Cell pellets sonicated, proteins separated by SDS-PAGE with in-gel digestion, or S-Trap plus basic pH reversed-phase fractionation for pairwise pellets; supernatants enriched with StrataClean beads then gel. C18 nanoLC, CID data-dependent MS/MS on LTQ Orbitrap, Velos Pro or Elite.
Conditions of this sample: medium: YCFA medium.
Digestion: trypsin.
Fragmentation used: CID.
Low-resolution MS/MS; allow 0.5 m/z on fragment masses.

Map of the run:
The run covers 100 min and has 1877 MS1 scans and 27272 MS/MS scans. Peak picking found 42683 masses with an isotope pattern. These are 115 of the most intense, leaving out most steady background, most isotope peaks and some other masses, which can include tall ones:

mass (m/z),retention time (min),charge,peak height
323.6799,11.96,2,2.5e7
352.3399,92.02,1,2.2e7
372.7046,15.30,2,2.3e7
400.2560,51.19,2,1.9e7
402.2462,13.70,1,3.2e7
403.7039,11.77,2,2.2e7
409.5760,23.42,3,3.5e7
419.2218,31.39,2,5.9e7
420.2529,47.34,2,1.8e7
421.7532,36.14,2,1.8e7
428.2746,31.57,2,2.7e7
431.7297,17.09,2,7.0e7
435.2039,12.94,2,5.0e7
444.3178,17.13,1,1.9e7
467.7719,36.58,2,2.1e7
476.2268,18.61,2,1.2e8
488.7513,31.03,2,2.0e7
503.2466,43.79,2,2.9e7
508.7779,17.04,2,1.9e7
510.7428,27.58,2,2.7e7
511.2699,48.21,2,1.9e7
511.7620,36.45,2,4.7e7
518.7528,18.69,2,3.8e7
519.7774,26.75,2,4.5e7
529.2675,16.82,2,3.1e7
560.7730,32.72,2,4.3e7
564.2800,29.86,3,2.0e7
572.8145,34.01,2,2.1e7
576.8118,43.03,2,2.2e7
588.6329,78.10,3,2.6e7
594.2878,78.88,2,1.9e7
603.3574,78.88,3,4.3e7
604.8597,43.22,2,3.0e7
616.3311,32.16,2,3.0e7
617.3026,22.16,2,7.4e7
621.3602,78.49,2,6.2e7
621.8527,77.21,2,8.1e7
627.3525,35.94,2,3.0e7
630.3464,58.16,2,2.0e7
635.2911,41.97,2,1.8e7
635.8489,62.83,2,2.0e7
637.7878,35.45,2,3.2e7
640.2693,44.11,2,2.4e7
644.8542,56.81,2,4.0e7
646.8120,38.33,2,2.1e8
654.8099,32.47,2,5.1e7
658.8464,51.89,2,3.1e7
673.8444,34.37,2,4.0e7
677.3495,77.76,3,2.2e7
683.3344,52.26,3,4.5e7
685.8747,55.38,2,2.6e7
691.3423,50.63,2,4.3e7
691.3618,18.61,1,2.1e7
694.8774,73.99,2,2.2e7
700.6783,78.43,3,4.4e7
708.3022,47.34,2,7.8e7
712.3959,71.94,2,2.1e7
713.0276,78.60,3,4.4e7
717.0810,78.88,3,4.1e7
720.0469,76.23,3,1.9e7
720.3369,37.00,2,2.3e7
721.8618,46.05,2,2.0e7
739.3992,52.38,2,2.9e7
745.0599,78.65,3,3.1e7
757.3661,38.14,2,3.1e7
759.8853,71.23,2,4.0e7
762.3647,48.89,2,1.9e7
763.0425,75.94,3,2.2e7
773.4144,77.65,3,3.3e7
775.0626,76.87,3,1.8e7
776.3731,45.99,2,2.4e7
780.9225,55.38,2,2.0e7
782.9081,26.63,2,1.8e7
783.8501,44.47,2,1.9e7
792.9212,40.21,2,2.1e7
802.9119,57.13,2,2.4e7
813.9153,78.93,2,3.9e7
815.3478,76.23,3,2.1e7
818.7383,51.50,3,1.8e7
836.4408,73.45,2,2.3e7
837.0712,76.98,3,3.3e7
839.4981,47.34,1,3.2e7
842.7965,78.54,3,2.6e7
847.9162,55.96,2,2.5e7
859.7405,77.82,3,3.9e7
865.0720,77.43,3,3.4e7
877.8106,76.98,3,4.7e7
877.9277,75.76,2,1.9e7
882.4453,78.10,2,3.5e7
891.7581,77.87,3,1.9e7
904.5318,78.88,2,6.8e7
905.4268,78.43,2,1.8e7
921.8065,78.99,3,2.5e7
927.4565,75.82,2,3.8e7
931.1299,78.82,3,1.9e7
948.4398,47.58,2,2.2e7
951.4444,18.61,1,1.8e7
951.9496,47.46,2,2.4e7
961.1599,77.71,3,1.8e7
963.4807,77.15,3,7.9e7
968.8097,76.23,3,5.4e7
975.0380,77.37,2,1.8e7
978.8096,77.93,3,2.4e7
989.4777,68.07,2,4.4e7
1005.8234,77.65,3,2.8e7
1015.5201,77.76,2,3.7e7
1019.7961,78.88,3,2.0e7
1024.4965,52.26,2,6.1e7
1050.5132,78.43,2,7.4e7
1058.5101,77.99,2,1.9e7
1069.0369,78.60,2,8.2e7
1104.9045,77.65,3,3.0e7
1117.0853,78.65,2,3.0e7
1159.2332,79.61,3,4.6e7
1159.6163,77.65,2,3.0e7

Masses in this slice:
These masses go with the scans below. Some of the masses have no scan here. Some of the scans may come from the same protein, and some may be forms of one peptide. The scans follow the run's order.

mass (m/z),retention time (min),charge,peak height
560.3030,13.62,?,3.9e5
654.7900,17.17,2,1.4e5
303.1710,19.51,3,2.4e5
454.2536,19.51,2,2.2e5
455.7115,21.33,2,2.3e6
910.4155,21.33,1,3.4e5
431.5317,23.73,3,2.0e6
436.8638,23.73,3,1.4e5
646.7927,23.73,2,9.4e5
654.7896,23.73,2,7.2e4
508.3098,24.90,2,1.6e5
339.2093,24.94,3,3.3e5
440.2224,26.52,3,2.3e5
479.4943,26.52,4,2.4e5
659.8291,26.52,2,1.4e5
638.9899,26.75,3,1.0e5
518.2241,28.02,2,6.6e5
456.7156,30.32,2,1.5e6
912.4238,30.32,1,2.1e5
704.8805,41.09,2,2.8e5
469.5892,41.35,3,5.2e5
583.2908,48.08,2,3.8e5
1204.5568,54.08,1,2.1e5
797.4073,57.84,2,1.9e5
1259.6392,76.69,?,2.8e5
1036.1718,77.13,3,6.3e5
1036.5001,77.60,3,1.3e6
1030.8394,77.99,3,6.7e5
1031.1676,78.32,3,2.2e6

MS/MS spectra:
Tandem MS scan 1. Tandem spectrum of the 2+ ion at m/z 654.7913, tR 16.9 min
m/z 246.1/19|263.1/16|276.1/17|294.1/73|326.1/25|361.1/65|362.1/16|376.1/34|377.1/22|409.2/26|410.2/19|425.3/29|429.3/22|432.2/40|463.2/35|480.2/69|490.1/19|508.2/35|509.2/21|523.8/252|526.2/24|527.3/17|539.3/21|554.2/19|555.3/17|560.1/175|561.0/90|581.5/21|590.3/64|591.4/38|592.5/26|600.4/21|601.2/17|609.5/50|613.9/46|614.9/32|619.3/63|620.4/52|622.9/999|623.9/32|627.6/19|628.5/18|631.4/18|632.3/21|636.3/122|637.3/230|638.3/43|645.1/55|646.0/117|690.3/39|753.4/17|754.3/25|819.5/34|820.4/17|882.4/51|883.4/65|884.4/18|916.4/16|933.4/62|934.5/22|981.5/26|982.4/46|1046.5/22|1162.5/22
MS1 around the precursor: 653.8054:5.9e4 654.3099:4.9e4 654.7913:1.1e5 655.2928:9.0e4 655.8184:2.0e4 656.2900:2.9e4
Call: M(+15.99)DLNEEEREK
Posterior probability: 0.99
Assignments: y2 276.1; b3 376.1; y3 432.2; b4 490.1; y8++ 523.8; b5 619.3; precursor-H2O++ 646.0; y5 690.3; y6 819.5; y6 13C 820.4; y7 933.4; y7 13C 934.5; y8 1046.5; b9 1162.5

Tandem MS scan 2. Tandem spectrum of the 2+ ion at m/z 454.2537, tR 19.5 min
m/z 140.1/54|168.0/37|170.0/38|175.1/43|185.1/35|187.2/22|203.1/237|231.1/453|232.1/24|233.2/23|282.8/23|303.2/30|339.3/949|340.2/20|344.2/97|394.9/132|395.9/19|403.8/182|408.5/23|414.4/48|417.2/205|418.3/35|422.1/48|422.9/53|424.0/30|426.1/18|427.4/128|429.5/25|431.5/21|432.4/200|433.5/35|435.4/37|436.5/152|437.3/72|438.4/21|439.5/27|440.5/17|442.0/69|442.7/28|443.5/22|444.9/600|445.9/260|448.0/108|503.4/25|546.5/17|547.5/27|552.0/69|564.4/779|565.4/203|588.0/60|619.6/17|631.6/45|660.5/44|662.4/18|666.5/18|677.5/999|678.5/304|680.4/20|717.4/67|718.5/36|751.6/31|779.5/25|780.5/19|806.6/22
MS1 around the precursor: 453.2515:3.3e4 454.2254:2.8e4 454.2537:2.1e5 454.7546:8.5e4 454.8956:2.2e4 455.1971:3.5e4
Call: TEIFNKR
Posterior probability: 0.95
Assignments: y1 175.1; a2 203.1; b2 231.1; y2 303.2; y5++ 339.3; b3 344.2; y6-H2O++ 394.9; y6++ 403.8; y3 417.2; y3 13C 418.3; precursor-H2O++ 444.9; y4 564.4; y4 13C 565.4; y5 677.5; y5 13C 678.5; y6 806.6

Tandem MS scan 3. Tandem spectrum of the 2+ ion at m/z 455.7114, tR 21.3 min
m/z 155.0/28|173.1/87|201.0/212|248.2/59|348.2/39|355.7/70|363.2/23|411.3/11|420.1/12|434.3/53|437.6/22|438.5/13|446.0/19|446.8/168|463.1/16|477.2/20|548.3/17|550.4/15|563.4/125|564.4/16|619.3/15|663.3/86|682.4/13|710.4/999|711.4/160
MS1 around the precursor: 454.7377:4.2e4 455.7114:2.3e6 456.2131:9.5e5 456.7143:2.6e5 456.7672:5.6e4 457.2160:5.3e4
Call: AEFEADTK
Posterior probability: 0.99
Assignments: a2 173.1; b2 201.0; y2 248.2; b3 348.2; y6++ 355.7; y3 363.2; y4 434.3; precursor-H2O++ 446.8; b4 477.2; b5 548.3; y5 563.4; y5 13C 564.4; b6 663.3; y6 710.4; y6 13C 711.4

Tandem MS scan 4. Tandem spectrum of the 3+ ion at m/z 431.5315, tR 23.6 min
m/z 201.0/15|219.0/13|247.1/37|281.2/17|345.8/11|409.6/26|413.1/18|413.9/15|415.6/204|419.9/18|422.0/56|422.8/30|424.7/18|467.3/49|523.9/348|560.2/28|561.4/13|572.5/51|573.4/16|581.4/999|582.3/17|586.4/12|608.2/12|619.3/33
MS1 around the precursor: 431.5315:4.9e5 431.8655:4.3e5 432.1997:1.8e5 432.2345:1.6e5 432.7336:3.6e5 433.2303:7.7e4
Call: MDLNEEEREK
Posterior probability: 0.99
Assignments: b2 247.1; y7++ 467.3; y8++ 523.9; y9-H2O++ 572.5; y9++ 581.4

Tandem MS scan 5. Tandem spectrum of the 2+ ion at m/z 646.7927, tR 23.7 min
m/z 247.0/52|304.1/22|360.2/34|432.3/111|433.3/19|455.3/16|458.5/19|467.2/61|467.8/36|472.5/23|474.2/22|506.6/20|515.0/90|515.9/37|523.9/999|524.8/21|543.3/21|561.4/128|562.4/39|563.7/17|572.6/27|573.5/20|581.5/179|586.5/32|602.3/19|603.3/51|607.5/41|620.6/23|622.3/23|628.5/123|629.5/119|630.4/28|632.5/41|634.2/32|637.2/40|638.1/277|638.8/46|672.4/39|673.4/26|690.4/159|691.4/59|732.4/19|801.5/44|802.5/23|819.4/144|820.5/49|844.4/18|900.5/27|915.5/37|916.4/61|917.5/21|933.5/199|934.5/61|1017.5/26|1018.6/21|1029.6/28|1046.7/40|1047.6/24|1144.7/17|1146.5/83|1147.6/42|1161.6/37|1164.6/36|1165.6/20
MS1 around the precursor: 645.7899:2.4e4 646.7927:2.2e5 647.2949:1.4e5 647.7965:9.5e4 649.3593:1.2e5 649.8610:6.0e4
Same neutral mass as scan 4, in a different charge state and at about the same time. Recurring here: that scan's b2, y8++ and y9++.
Call: MDLNEEEREK
Posterior probability: 0.99
Assignments: b2 247.0; b3 360.2; y3 432.3; y3 13C 433.3; b4 474.2; y8-H2O++ 515.0; y8++ 523.9; y4-H2O 543.3; y4 561.4; y4 13C 562.4; y9++ 581.5; b5 603.3; precursor-H2O++ 638.1; y5-H2O 672.4; y5 690.4; y5 13C 691.4; y6-H2O 801.5; y6 819.4; y6 13C 820.5; y7-H2O 915.5; y7-NH3 916.4; y7-NH3 13C 917.5; y7 933.5; y7 13C 934.5; b8 1017.5; b8 13C 1018.6; y8-NH3 1029.6; y8 1046.7; y8 13C 1047.6; b9 1146.5; b9 13C 1147.6; y9 1161.6

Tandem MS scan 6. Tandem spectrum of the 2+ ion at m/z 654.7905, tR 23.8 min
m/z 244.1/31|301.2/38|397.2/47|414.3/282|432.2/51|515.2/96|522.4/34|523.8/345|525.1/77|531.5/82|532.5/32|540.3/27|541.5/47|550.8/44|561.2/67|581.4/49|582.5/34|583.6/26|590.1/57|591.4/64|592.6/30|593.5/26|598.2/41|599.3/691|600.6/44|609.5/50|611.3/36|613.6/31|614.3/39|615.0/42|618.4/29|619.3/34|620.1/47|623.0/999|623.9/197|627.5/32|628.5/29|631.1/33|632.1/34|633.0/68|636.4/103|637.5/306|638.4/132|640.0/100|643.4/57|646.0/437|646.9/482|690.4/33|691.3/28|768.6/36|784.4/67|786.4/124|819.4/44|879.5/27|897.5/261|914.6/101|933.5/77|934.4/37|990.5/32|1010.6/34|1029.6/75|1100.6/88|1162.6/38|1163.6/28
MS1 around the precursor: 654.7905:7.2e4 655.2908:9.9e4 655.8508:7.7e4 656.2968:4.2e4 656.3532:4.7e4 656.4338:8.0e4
The same precursor as scan 1, but 7 min later. Shared peaks include that scan's b5, b9, y3, y5, y6, y7 and y8++.
Call: M(+15.99)DLNEEEREK
Posterior probability: 0.99
Assignments: y3-H2O 414.3; y3 432.2; y8-H2O++ or y8-NH3++ 515.2; y8++ 523.8; y4 561.2; b5 619.3; precursor-H2O++ 646.0; y5 690.4; y6 819.4; y7 933.5; y7 13C 934.4; b9 1162.6; b9 13C 1163.6

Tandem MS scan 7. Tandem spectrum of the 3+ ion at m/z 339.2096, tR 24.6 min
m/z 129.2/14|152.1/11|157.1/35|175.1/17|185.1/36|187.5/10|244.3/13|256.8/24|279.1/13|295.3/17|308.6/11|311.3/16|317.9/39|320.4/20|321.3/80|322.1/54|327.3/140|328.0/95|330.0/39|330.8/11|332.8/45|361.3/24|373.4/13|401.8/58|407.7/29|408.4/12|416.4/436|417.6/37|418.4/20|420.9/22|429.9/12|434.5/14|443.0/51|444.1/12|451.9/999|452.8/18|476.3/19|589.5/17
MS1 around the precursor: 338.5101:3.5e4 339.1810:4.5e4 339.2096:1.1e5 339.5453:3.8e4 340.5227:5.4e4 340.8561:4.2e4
Call: IANKLDTLK
Posterior probability: 0.85
Assignments: a2 157.1; b2 185.1; y3 361.3; y7++ 416.4; y8++ 451.9

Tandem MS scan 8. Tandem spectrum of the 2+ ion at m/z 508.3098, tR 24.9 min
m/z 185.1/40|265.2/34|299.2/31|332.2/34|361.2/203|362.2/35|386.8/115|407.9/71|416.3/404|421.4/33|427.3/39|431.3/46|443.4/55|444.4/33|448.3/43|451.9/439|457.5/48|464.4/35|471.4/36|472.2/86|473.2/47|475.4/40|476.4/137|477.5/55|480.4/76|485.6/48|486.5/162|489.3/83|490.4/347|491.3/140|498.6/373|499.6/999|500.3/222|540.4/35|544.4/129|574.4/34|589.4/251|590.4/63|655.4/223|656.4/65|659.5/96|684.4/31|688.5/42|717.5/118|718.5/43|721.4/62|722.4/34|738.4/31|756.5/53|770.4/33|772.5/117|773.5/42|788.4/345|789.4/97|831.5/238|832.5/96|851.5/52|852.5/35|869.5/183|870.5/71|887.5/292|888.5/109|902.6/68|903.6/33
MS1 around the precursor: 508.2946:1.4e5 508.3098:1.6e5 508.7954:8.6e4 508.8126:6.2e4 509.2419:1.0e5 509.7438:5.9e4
The same neutral mass as scan 7, at another charge and at about the same time. Shared peaks include scan 7's b2, y3, y7++ and y8++.
Call: IANKLDTLK
Posterior probability: 0.99
Assignments: b2 185.1; b3 299.2; y3 361.2; y3 13C 362.2; y7++ 416.3; b4 427.3; y8++ 451.9; y4 476.4; y4 13C 477.5; precursor-H2O++ 499.6; b5 540.4; y5 589.4; y5 13C 590.4; b6 655.4; b6 13C 656.4; y6 717.5; y6 13C 718.5; b7-H2O 738.4; b7 756.5; y7 831.5; y7 13C 832.5; b8-H2O 851.5; b8 869.5; b8 13C 870.5; y8 902.6; y8 13C 903.6

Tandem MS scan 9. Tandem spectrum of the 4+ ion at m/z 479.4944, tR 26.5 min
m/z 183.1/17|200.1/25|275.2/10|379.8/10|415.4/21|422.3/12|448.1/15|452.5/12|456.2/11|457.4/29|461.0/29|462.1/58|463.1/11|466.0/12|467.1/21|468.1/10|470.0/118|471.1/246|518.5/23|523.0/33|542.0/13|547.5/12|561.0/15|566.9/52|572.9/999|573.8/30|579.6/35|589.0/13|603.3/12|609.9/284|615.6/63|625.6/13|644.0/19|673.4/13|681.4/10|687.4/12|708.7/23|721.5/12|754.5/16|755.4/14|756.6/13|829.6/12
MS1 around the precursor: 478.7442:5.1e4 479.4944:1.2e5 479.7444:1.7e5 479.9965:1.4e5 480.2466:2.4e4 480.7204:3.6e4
Call: AQYHEEISKPVTQEQK
Posterior probability: 0.99
Assignments: b2 200.1; y7++ 415.4; b12+++ 462.1; y13+++ 518.5; y9++ 523.0; y14+++ 572.9; y10++ 579.6; y15+++ 615.6; y12++ 708.7

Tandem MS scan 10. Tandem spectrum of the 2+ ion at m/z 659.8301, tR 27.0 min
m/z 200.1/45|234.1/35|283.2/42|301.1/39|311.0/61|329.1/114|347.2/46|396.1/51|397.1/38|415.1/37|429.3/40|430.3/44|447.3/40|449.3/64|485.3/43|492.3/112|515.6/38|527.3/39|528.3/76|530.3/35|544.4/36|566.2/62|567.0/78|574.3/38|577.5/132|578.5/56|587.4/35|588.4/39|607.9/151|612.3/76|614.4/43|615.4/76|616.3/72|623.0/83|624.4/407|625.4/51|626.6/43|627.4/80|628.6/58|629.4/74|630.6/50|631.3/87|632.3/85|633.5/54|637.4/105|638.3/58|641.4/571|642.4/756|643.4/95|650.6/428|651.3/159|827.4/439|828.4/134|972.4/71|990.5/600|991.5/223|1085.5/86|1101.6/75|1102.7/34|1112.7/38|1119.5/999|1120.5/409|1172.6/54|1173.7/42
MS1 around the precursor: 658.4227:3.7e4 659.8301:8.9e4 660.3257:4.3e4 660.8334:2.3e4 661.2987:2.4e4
Call: AKEYYSTELSK
Posterior probability: 0.99
Assignments: b2 200.1; y2 234.1; a3 301.1; b3 329.1; y3 347.2; b4 492.3; y5 577.5; y5 13C 578.5; y10++ 624.4; b5-H2O 637.4; precursor-H2O++ 650.6; y7 827.4; y7 13C 828.4; b8 972.4; y8 990.5; y8 13C 991.5; b9 1085.5; y9-H2O 1101.6; y9-H2O 13C 1102.7; y9 1119.5; y9 13C 1120.5; b10 1172.6; b10 13C 1173.7

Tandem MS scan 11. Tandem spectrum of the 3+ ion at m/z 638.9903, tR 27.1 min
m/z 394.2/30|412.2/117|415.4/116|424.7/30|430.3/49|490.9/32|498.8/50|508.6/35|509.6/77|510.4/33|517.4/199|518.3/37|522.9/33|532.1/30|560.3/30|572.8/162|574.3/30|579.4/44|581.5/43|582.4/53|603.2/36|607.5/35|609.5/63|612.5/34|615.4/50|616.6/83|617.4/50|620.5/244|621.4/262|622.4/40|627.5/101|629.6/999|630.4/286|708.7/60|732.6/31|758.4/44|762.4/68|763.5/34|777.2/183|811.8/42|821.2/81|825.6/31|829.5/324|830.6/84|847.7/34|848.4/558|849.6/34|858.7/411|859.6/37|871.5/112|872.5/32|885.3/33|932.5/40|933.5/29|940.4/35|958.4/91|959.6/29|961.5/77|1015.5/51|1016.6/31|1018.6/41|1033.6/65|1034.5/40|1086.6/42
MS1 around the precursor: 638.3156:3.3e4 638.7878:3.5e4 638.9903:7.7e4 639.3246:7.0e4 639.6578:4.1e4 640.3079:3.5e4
Same neutral mass as scan 9, at another charge. Shared peaks include scan 9's y7++, y9++, y10++ and y14+++.
Call: AQYHEEISKPVTQEQK
Posterior probability: 0.99
Assignments: y7++ 415.4; y9++ 522.9; y14+++ 572.8; y10++ 579.4; b5 629.6; y6 732.6; b6 758.4; y13++ 777.2; b14++ 821.2; y7 829.5; y7 13C 830.6; y14++ 858.7; b7 871.5; b7 13C 872.5; b8 958.4; b8 13C 959.6; b9 1086.6

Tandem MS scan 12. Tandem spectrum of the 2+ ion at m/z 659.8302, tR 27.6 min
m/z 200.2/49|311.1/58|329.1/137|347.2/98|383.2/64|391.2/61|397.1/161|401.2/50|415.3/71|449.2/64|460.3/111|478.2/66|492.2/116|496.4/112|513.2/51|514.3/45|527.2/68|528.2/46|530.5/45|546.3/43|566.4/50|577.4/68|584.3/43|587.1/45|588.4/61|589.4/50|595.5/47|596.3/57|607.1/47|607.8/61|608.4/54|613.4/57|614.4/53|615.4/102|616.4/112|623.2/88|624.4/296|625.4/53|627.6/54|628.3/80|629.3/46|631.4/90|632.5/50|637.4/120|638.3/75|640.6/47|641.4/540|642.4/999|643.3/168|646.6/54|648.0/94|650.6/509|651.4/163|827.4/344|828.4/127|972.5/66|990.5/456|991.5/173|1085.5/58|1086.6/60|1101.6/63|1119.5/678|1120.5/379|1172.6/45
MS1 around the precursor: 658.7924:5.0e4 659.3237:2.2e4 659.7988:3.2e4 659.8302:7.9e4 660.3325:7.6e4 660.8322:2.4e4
Same precursor as scan 10. Recurring here: that scan's b9, b10, y3, y5, y7, y8, y9 and y10++.
Call: AKEYYSTELSK
Posterior probability: 0.99
Assignments: b2 200.2; b3-H2O 311.1; b3 329.1; y3 347.2; b4 492.2; y5 577.4; y10-H2O++ 615.4; y10++ 624.4; b5-H2O 637.4; precursor-H2O++ 650.6; y7 827.4; y7 13C 828.4; y8 990.5; y8 13C 991.5; b9 1085.5; y9-H2O 1101.6; y9 1119.5; y9 13C 1120.5; b10 1172.6

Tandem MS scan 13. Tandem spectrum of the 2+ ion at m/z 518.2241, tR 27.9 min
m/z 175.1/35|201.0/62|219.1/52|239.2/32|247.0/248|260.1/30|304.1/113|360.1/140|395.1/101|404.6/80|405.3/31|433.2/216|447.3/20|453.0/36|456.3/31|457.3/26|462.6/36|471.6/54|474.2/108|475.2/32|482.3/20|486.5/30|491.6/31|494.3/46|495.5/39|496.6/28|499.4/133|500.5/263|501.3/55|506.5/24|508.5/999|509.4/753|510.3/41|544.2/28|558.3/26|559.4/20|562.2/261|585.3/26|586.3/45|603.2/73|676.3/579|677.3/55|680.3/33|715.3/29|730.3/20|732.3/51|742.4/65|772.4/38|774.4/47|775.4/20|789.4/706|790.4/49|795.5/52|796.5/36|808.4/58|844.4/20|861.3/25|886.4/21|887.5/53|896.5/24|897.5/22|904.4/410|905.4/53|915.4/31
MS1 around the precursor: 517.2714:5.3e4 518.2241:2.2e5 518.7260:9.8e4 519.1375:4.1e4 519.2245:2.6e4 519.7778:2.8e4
Against scan 5, the neutral mass is about 257.14 Da lighter. The peaks in common include scan 5's b2, b3, b4 and b5. Shifted by that mass: scan 5's y3 to 175.1 (y1 here), y4 to 304.1 (y2 here), y5 to 433.2 (y3 here), y6 to 562.2 (y4 here), y7 to 676.3 (y5 here).
Call: MDLNEEER
Posterior probability: 0.99
Assignments: y1 175.1; a2 219.1; b2 247.0; y2 304.1; b3 360.1; y6++ 395.1; y3 433.2; b4-H2O 456.3; b4 474.2; b4 13C 475.2; y4-H2O 544.2; y4 562.2; b5-H2O 585.3; b5-NH3 586.3; b5 603.2; y5 676.3; y5 13C 677.3; b6-NH3 715.3; b6 732.3; y6-NH3 772.4; y6 789.4; y6 13C 790.4; b7 861.3; y7-H2O 886.4; y7 904.4; y7 13C 905.4

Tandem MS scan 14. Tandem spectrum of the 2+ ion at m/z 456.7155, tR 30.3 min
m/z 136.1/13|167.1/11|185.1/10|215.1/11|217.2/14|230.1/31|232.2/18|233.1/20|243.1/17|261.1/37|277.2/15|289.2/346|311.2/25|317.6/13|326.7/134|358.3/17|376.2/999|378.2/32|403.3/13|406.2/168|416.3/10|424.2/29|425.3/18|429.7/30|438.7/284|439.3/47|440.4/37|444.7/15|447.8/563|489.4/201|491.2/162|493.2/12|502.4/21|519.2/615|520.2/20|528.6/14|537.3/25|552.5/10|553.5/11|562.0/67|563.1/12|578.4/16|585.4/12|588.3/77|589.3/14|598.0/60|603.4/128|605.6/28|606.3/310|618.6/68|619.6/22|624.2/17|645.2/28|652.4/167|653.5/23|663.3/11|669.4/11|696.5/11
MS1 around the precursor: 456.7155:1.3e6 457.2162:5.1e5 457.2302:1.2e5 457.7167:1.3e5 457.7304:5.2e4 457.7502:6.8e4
Call: EMYLSGGR
Posterior probability: 0.99
Assignments: b2 261.1; y3 289.2; y6++ 326.7; y4 376.2; b3-H2O 406.2; b3 424.2; precursor-H2O++ 447.8; y5 489.4; b4-H2O 519.2; b4-H2O 13C 520.2; b4 537.3; b5-H2O 606.3; y6 652.4; y6 13C 653.5

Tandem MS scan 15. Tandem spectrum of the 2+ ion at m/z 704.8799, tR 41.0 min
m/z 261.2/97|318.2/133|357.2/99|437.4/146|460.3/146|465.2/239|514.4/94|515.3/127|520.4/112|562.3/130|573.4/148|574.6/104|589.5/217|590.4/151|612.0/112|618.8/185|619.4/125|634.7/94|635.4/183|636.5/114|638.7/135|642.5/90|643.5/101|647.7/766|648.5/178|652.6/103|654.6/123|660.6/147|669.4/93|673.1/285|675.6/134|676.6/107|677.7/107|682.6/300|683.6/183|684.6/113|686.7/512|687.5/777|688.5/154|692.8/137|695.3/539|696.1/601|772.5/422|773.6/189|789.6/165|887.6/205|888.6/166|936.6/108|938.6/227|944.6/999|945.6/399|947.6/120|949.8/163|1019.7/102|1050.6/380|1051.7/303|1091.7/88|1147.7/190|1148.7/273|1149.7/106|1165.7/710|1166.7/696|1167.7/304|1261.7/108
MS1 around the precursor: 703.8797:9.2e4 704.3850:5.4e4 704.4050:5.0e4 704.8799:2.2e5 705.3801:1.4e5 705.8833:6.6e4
Call: IKDYDAQIAELK at M+2
Posterior probability: 0.98
Assignments: b3 357.2; y4 460.3; b4 520.4; y5 573.4; b5 635.4; y11++ 647.7; precursor-H2O++ 695.3; y7 772.5; y7 13C 773.6; y8 887.6; b8 947.6; y9 1050.6; y9 13C 1051.7; b10 1147.7; y10 1165.7

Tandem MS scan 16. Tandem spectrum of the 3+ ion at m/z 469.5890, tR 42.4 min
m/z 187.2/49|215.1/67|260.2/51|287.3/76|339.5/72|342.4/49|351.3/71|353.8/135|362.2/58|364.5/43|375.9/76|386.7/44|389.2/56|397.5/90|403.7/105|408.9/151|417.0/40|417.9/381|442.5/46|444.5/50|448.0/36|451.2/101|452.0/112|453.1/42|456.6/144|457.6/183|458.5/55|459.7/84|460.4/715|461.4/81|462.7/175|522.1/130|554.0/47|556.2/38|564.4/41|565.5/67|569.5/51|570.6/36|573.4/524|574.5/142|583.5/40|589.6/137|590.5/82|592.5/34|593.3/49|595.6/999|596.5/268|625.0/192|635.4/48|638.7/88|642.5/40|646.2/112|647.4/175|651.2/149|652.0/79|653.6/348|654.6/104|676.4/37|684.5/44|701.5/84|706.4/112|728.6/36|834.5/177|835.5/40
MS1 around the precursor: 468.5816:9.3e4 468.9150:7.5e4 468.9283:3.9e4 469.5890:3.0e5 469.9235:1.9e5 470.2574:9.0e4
Call: IKDYDAQIAELK
Posterior probability: 0.99
Assignments: y2 260.2; y6++ 351.3; b6++ 353.8; y3 389.2; b7-H2O++ 408.9; b7++ 417.9; y8++ 444.5; y4 460.4; y4 13C 461.4; y5 573.4; y10++ 583.5; b5 635.4; y11++ 647.4; y6 701.5; b6 706.4; b7 834.5; b7 13C 835.5

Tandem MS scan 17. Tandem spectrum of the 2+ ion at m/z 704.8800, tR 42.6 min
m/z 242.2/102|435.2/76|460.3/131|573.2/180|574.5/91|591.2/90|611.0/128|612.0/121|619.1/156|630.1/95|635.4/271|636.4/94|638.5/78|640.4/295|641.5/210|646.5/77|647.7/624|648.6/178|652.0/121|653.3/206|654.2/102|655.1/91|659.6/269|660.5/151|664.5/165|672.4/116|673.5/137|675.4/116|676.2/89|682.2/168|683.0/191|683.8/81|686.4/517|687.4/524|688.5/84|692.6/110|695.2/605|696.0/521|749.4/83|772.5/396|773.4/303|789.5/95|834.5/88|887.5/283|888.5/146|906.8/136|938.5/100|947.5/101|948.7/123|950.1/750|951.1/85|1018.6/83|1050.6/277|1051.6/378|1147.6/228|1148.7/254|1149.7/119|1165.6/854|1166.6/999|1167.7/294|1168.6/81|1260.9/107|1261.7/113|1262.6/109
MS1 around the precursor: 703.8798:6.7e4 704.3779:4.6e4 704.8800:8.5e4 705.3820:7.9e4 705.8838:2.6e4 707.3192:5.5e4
Call: IKDYDAQIAELK at M+2
Posterior probability: 0.99
Assignments: b2 242.2; y8-H2O++ 435.2; y4 460.3; b10++ or y10-H2O++ 574.5; b5 635.4; b5 13C 636.4; y11-H2O++ 638.5; y11++ 647.7; precursor-H2O++ 695.2; y7 772.5; b7 834.5; y8 887.5; y8 13C 888.5; b8 947.5; b9 1018.6; y9 1050.6; b10 1147.6; y10 1165.6

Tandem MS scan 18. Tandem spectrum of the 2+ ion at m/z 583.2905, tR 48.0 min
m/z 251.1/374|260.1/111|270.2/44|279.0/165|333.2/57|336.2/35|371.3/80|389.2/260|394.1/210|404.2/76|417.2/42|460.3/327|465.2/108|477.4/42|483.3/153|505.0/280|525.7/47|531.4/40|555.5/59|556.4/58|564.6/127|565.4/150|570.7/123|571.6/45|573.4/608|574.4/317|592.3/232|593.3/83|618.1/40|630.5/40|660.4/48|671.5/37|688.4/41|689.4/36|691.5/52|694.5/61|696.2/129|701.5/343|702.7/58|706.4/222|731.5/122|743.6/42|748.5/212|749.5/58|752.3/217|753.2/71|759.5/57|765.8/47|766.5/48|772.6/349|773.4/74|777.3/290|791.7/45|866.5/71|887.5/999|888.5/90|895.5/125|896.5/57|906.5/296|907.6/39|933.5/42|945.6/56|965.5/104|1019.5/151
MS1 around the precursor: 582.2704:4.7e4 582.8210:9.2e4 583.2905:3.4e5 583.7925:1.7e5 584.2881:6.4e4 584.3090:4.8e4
Relative to scan 16, the neutral mass is about 241.18 Da lighter. Recurring here: scan 16's y2, y3, y4, y5 and y6. Shifted by that mass: that scan's b5 to 394.1 (b3 here), b6 to 465.2 (b4 here).
Call: DYDAQIAELK
Posterior probability: 0.99
Assignments: a2 251.1; y2 260.1; b2 279.0; y3-H2O 371.3; y3 389.2; b3 394.1; y4 460.3; b4 465.2; y5 573.4; b6-H2O 688.4; y6 701.5; b6 706.4; b7-H2O 759.5; y7 772.6; y7 13C 773.4; b7 777.3; y8 887.5; y8 13C 888.5; b8 906.5; b8 13C 907.6; b9 1019.5

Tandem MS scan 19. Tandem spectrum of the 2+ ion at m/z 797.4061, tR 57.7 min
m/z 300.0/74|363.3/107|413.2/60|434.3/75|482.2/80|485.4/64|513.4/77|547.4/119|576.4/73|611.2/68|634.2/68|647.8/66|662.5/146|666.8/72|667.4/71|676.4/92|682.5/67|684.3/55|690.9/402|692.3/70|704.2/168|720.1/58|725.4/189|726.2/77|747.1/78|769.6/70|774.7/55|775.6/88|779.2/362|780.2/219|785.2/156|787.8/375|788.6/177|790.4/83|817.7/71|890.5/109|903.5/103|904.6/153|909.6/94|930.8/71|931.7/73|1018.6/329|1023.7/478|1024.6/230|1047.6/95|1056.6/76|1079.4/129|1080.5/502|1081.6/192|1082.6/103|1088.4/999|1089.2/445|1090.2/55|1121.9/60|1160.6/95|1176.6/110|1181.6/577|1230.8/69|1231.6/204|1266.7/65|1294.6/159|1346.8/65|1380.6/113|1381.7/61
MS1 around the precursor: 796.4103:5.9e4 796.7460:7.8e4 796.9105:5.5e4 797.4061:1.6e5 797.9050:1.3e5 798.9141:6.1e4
Call: GEIIYNDLELADTK
Posterior probability: 0.99
Assignments: y3 363.3; b4 413.2; y4 434.3; y5 547.4; b5 576.4; y11++ 647.8; a6 662.5; y6 676.4; a8 890.5; y8 904.6; y9 1018.6; b9 1047.6; b10 1160.6; y10 1181.6; b11 1231.6; y11 1294.6; b12 1346.8

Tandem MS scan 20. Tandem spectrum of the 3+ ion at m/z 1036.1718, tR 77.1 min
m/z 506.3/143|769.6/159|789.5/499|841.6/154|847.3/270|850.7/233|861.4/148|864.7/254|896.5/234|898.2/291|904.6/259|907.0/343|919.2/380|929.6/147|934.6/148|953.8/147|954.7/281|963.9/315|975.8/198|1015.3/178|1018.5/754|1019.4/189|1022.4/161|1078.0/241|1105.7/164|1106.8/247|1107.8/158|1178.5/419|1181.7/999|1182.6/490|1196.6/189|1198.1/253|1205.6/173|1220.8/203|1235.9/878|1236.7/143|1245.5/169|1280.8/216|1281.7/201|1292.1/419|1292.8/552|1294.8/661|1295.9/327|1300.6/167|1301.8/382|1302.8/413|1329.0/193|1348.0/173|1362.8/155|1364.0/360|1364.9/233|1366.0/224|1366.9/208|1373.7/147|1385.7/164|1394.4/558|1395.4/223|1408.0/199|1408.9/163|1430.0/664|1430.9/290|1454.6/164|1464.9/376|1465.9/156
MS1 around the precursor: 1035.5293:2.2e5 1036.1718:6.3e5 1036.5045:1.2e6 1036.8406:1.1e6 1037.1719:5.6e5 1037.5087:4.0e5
Against scan 19, this peptide measures about 1512.70 Da heavier. Shared peaks include that scan's y8, y9, y10 and y11.
Call: TFAGM(+15.99)LDSNGFIDKGEIIYNDLELADTK
Posterior probability: 0.99
Assignments: b5-H2O 506.3; y7 789.5; b16-H2O++ 841.6; b16++ 850.7; y15++ 861.4; b17-H2O++ 898.2; y8 904.6; b17++ 907.0; y16++ 919.2; b18-H2O++ 954.7; b18++ 963.9; y17++ 975.8; y9 1018.5; y9 13C 1019.4; y19++ 1078.0; y21++ 1178.5; y10 1181.7; y10 13C 1182.6; y22++ 1235.9; b23++ 1280.8; y23++ 1292.1; y11 1294.8; y11 13C 1295.9; b25-H2O++ 1364.0; b13 1385.7; y25++ 1394.4; y12 1408.0; y12 13C 1408.9; y26++ 1430.0

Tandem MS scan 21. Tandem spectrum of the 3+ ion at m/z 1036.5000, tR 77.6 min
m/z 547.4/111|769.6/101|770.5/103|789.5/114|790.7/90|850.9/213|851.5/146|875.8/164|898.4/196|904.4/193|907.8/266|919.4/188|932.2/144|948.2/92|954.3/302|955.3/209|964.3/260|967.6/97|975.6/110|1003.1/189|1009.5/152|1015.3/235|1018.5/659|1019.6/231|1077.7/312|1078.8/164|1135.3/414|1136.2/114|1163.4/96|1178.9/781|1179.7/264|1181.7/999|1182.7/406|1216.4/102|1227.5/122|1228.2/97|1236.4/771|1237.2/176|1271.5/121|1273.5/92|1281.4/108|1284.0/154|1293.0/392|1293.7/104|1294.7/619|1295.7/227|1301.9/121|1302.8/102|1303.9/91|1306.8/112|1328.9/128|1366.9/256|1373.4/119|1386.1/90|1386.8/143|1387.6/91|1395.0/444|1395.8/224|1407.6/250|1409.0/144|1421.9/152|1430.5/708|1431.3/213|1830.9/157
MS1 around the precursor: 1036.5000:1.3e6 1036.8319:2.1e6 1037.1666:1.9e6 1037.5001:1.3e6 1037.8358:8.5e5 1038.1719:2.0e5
Compared with scan 20, the neutral mass is about 0.98 Da heavier. The peaks in common include that scan's y9, y10, y11, y12, y16++, y17++, y19++ and y21++.
Call: TFAGM(+15.99)LDSN(+0.98)GFIDKGEIIYNDLELADTK
Posterior probability: 0.98
Assignments: y5 547.4; y7 789.5; b16++ 850.9; b17-H2O++ 898.4; y8 904.4; b17++ 907.8; y16++ 919.4; b9 or y26+++ 954.3; b18++ 964.3; y17++ 975.6; y27+++ 1003.1; y9 1018.5; y9 13C 1019.6; y19++ 1077.7; y20++ 1135.3; y21++ 1178.9; y10 1181.7; y10 13C 1182.7; y22++ 1236.4; b12 1271.5; b23++ 1281.4; y23++ 1293.0; y11 1294.7; y11 13C 1295.7; b24-H2O++ 1328.9; b25++ 1373.4; b13 1386.8; b13 13C 1387.6; y25++ 1395.0; y12 1407.6; y26++ or b26++ 1430.5

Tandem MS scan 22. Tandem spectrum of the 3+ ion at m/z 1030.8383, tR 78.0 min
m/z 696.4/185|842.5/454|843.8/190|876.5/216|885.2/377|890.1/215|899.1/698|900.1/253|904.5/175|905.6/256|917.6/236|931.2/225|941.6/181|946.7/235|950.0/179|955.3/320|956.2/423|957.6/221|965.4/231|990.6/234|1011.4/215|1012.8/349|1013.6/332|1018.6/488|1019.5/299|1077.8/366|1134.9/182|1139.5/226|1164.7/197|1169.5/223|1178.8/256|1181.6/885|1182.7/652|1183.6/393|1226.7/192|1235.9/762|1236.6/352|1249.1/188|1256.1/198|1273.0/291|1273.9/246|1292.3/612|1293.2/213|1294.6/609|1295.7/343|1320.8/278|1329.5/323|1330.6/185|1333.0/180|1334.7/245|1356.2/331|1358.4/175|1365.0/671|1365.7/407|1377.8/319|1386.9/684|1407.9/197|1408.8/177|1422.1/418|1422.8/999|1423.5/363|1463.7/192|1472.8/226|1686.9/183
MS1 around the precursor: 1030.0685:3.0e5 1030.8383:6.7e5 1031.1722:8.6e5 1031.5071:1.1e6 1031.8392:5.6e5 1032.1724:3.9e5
Compared with scan 20, this peptide measures about 16.00 Da lighter. The peaks in common include that scan's y8, y9, y10, y11, y12, y19++, y22++ and y23++. Shifted by that mass, divided by the ion's charge: scan 20's b16++ to 842.5, b17++ to 899.1, b23++ to 1273.0.
Call: TFAGMLDSNGFIDKGEIIYNDLELADTK
Posterior probability: 0.99
Assignments: b16++ 842.5; b17-H2O++ 890.1; b17++ 899.1; y8 904.5; y24+++ 905.6; b18-H2O++ 946.7; b18++ 955.3; y9 1018.6; y9 13C 1019.5; y19++ 1077.8; y20++ 1134.9; y10 1181.6; y10 13C 1182.7; y22-H2O++ or a12 1226.7; y22++ 1235.9; b12-H2O 1236.6; b23++ 1273.0; y23++ 1292.3; y11 1294.6; y11 13C 1295.7; b24++ 1329.5; b25++ 1365.0; y12 1407.9; y12 13C 1408.8; y26++ or b26++ 1422.1; b27-H2O++ 1463.7; b27++ 1472.8

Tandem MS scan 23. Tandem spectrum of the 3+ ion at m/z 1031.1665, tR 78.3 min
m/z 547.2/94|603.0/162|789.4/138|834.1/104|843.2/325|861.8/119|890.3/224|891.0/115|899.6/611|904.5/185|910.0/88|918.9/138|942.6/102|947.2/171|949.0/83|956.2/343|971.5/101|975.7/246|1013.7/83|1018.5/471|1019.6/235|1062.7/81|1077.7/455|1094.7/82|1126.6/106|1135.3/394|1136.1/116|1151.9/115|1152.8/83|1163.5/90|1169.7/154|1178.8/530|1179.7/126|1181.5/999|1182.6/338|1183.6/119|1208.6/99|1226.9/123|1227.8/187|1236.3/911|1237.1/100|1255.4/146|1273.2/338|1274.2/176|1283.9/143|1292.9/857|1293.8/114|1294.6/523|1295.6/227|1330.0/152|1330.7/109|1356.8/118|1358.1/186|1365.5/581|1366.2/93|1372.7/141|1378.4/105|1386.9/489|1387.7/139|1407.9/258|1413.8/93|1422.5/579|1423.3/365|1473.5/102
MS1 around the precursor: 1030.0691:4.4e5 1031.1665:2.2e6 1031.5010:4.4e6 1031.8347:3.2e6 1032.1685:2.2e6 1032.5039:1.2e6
Compared with scan 22, the neutral mass is about 0.98 Da heavier. Shared peaks include scan 22's y8, y9, y10, y11, y12, y19++, y20++ and y22++.
Call: TFAGMLDSN(+0.98)GFIDKGEIIYNDLELADTK
Posterior probability: 0.95
Assignments: y5 547.2; y7 789.4; b16-H2O++ 834.1; b16++ 843.2; b17++ 899.6; y8 904.5; y16++ 918.9; b18++ 956.2; y17++ 975.7; y9 1018.5; y9 13C 1019.6; y19++ 1077.7; b20++ 1094.7; y20++ 1135.3; b21++ 1151.9; y10-H2O 1163.5; y21-H2O++ 1169.7; y21++ 1178.8; y10 1181.5; y10 13C 1182.6; b22++ 1208.6; y22++ 1236.3; b12 1255.4; b23++ 1273.2; y23++ 1292.9; y11 1294.6; y11 13C 1295.6; y24++ 1358.1; b25++ 1365.5; y25++ 1386.9; y12 1407.9; b26-H2O++ or y26-NH3++ 1413.8; y26++ or b26++ 1422.5; b27++ 1473.5

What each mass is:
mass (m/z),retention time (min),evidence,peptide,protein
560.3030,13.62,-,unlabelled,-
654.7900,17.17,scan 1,M(+15.99)DLNEEEREK,Oligopeptide transport system ATP-binding protein (A0A1M5QFY1)
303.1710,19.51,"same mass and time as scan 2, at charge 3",TEIFNKR,Oligopeptide transport system ATP-binding protein (A0A1M5QFY1)
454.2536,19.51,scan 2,TEIFNKR,Oligopeptide transport system ATP-binding protein (A0A1M5QFY1)
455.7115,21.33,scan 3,AEFEADTK,Oligopeptide transport system ATP-binding protein (A0A1M5QFY1)
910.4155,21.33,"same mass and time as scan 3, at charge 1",AEFEADTK,Oligopeptide transport system ATP-binding protein (A0A1M5QFY1)
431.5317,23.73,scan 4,MDLNEEEREK,Oligopeptide transport system ATP-binding protein (A0A1M5QFY1)
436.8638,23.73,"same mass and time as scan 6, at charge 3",M(+15.99)DLNEEEREK,Oligopeptide transport system ATP-binding protein (A0A1M5QFY1)
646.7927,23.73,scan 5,MDLNEEEREK,Oligopeptide transport system ATP-binding protein (A0A1M5QFY1)
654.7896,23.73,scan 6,M(+15.99)DLNEEEREK,Oligopeptide transport system ATP-binding protein (A0A1M5QFY1)
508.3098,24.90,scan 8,IANKLDTLK,Oligopeptide transport system ATP-binding protein (A0A1M5QFY1)
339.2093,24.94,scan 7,IANKLDTLK,Oligopeptide transport system ATP-binding protein (A0A1M5QFY1)
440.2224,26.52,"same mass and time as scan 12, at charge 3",AKEYYSTELSK,Oligopeptide transport system ATP-binding protein (A0A1M5QFY1)
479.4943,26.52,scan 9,AQYHEEISKPVTQEQK,Oligopeptide transport system ATP-binding protein (A0A1M5QFY1)
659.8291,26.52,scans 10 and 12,AKEYYSTELSK,Oligopeptide transport system ATP-binding protein (A0A1M5QFY1)
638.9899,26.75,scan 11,AQYHEEISKPVTQEQK,Oligopeptide transport system ATP-binding protein (A0A1M5QFY1)
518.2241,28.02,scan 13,MDLNEEER,Oligopeptide transport system ATP-binding protein (A0A1M5QFY1)
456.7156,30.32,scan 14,EMYLSGGR,Oligopeptide transport system ATP-binding protein (A0A1M5QFY1)
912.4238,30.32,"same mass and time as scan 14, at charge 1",EMYLSGGR,Oligopeptide transport system ATP-binding protein (A0A1M5QFY1)
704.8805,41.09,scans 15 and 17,IKDYDAQIAELK at M+2,Oligopeptide transport system ATP-binding protein (A0A1M5QFY1)
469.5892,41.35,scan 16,IKDYDAQIAELK,Oligopeptide transport system ATP-binding protein (A0A1M5QFY1)
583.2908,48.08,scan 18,DYDAQIAELK,Oligopeptide transport system ATP-binding protein (A0A1M5QFY1)
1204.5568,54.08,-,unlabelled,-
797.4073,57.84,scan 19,GEIIYNDLELADTK,Oligopeptide transport system ATP-binding protein (A0A1M5QFY1)
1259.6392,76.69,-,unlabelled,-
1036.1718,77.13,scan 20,TFAGM(+15.99)LDSNGFIDKGEIIYNDLELADTK,Oligopeptide transport system ATP-binding protein (A0A1M5QFY1)
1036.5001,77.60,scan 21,TFAGM(+15.99)LDSN(+0.98)GFIDKGEIIYNDLELADTK,Oligopeptide transport system ATP-binding protein (A0A1M5QFY1)
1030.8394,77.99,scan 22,TFAGMLDSNGFIDKGEIIYNDLELADTK,Oligopeptide transport system ATP-binding protein (A0A1M5QFY1)
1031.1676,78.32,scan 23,TFAGMLDSN(+0.98)GFIDKGEIIYNDLELADTK,Oligopeptide transport system ATP-binding protein (A0A1M5QFY1)

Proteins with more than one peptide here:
- Scans 1, 2, 3, 4, 5, 6, 7, 8, 9, 10, 11, 12, 13, 14, 15, 16, 17, 18, 19, 20, 21, 22 and 23: 12 peptides of Oligopeptide transport system ATP-binding protein (SAMN02745229_00300, A0A1M5QFY1, Butyrivibrio fibrisolvens). These scans cover residues 57-84, 129-147, 151-157, 176-187, 199-217, 220-235 and 244-251 of its 583 residues.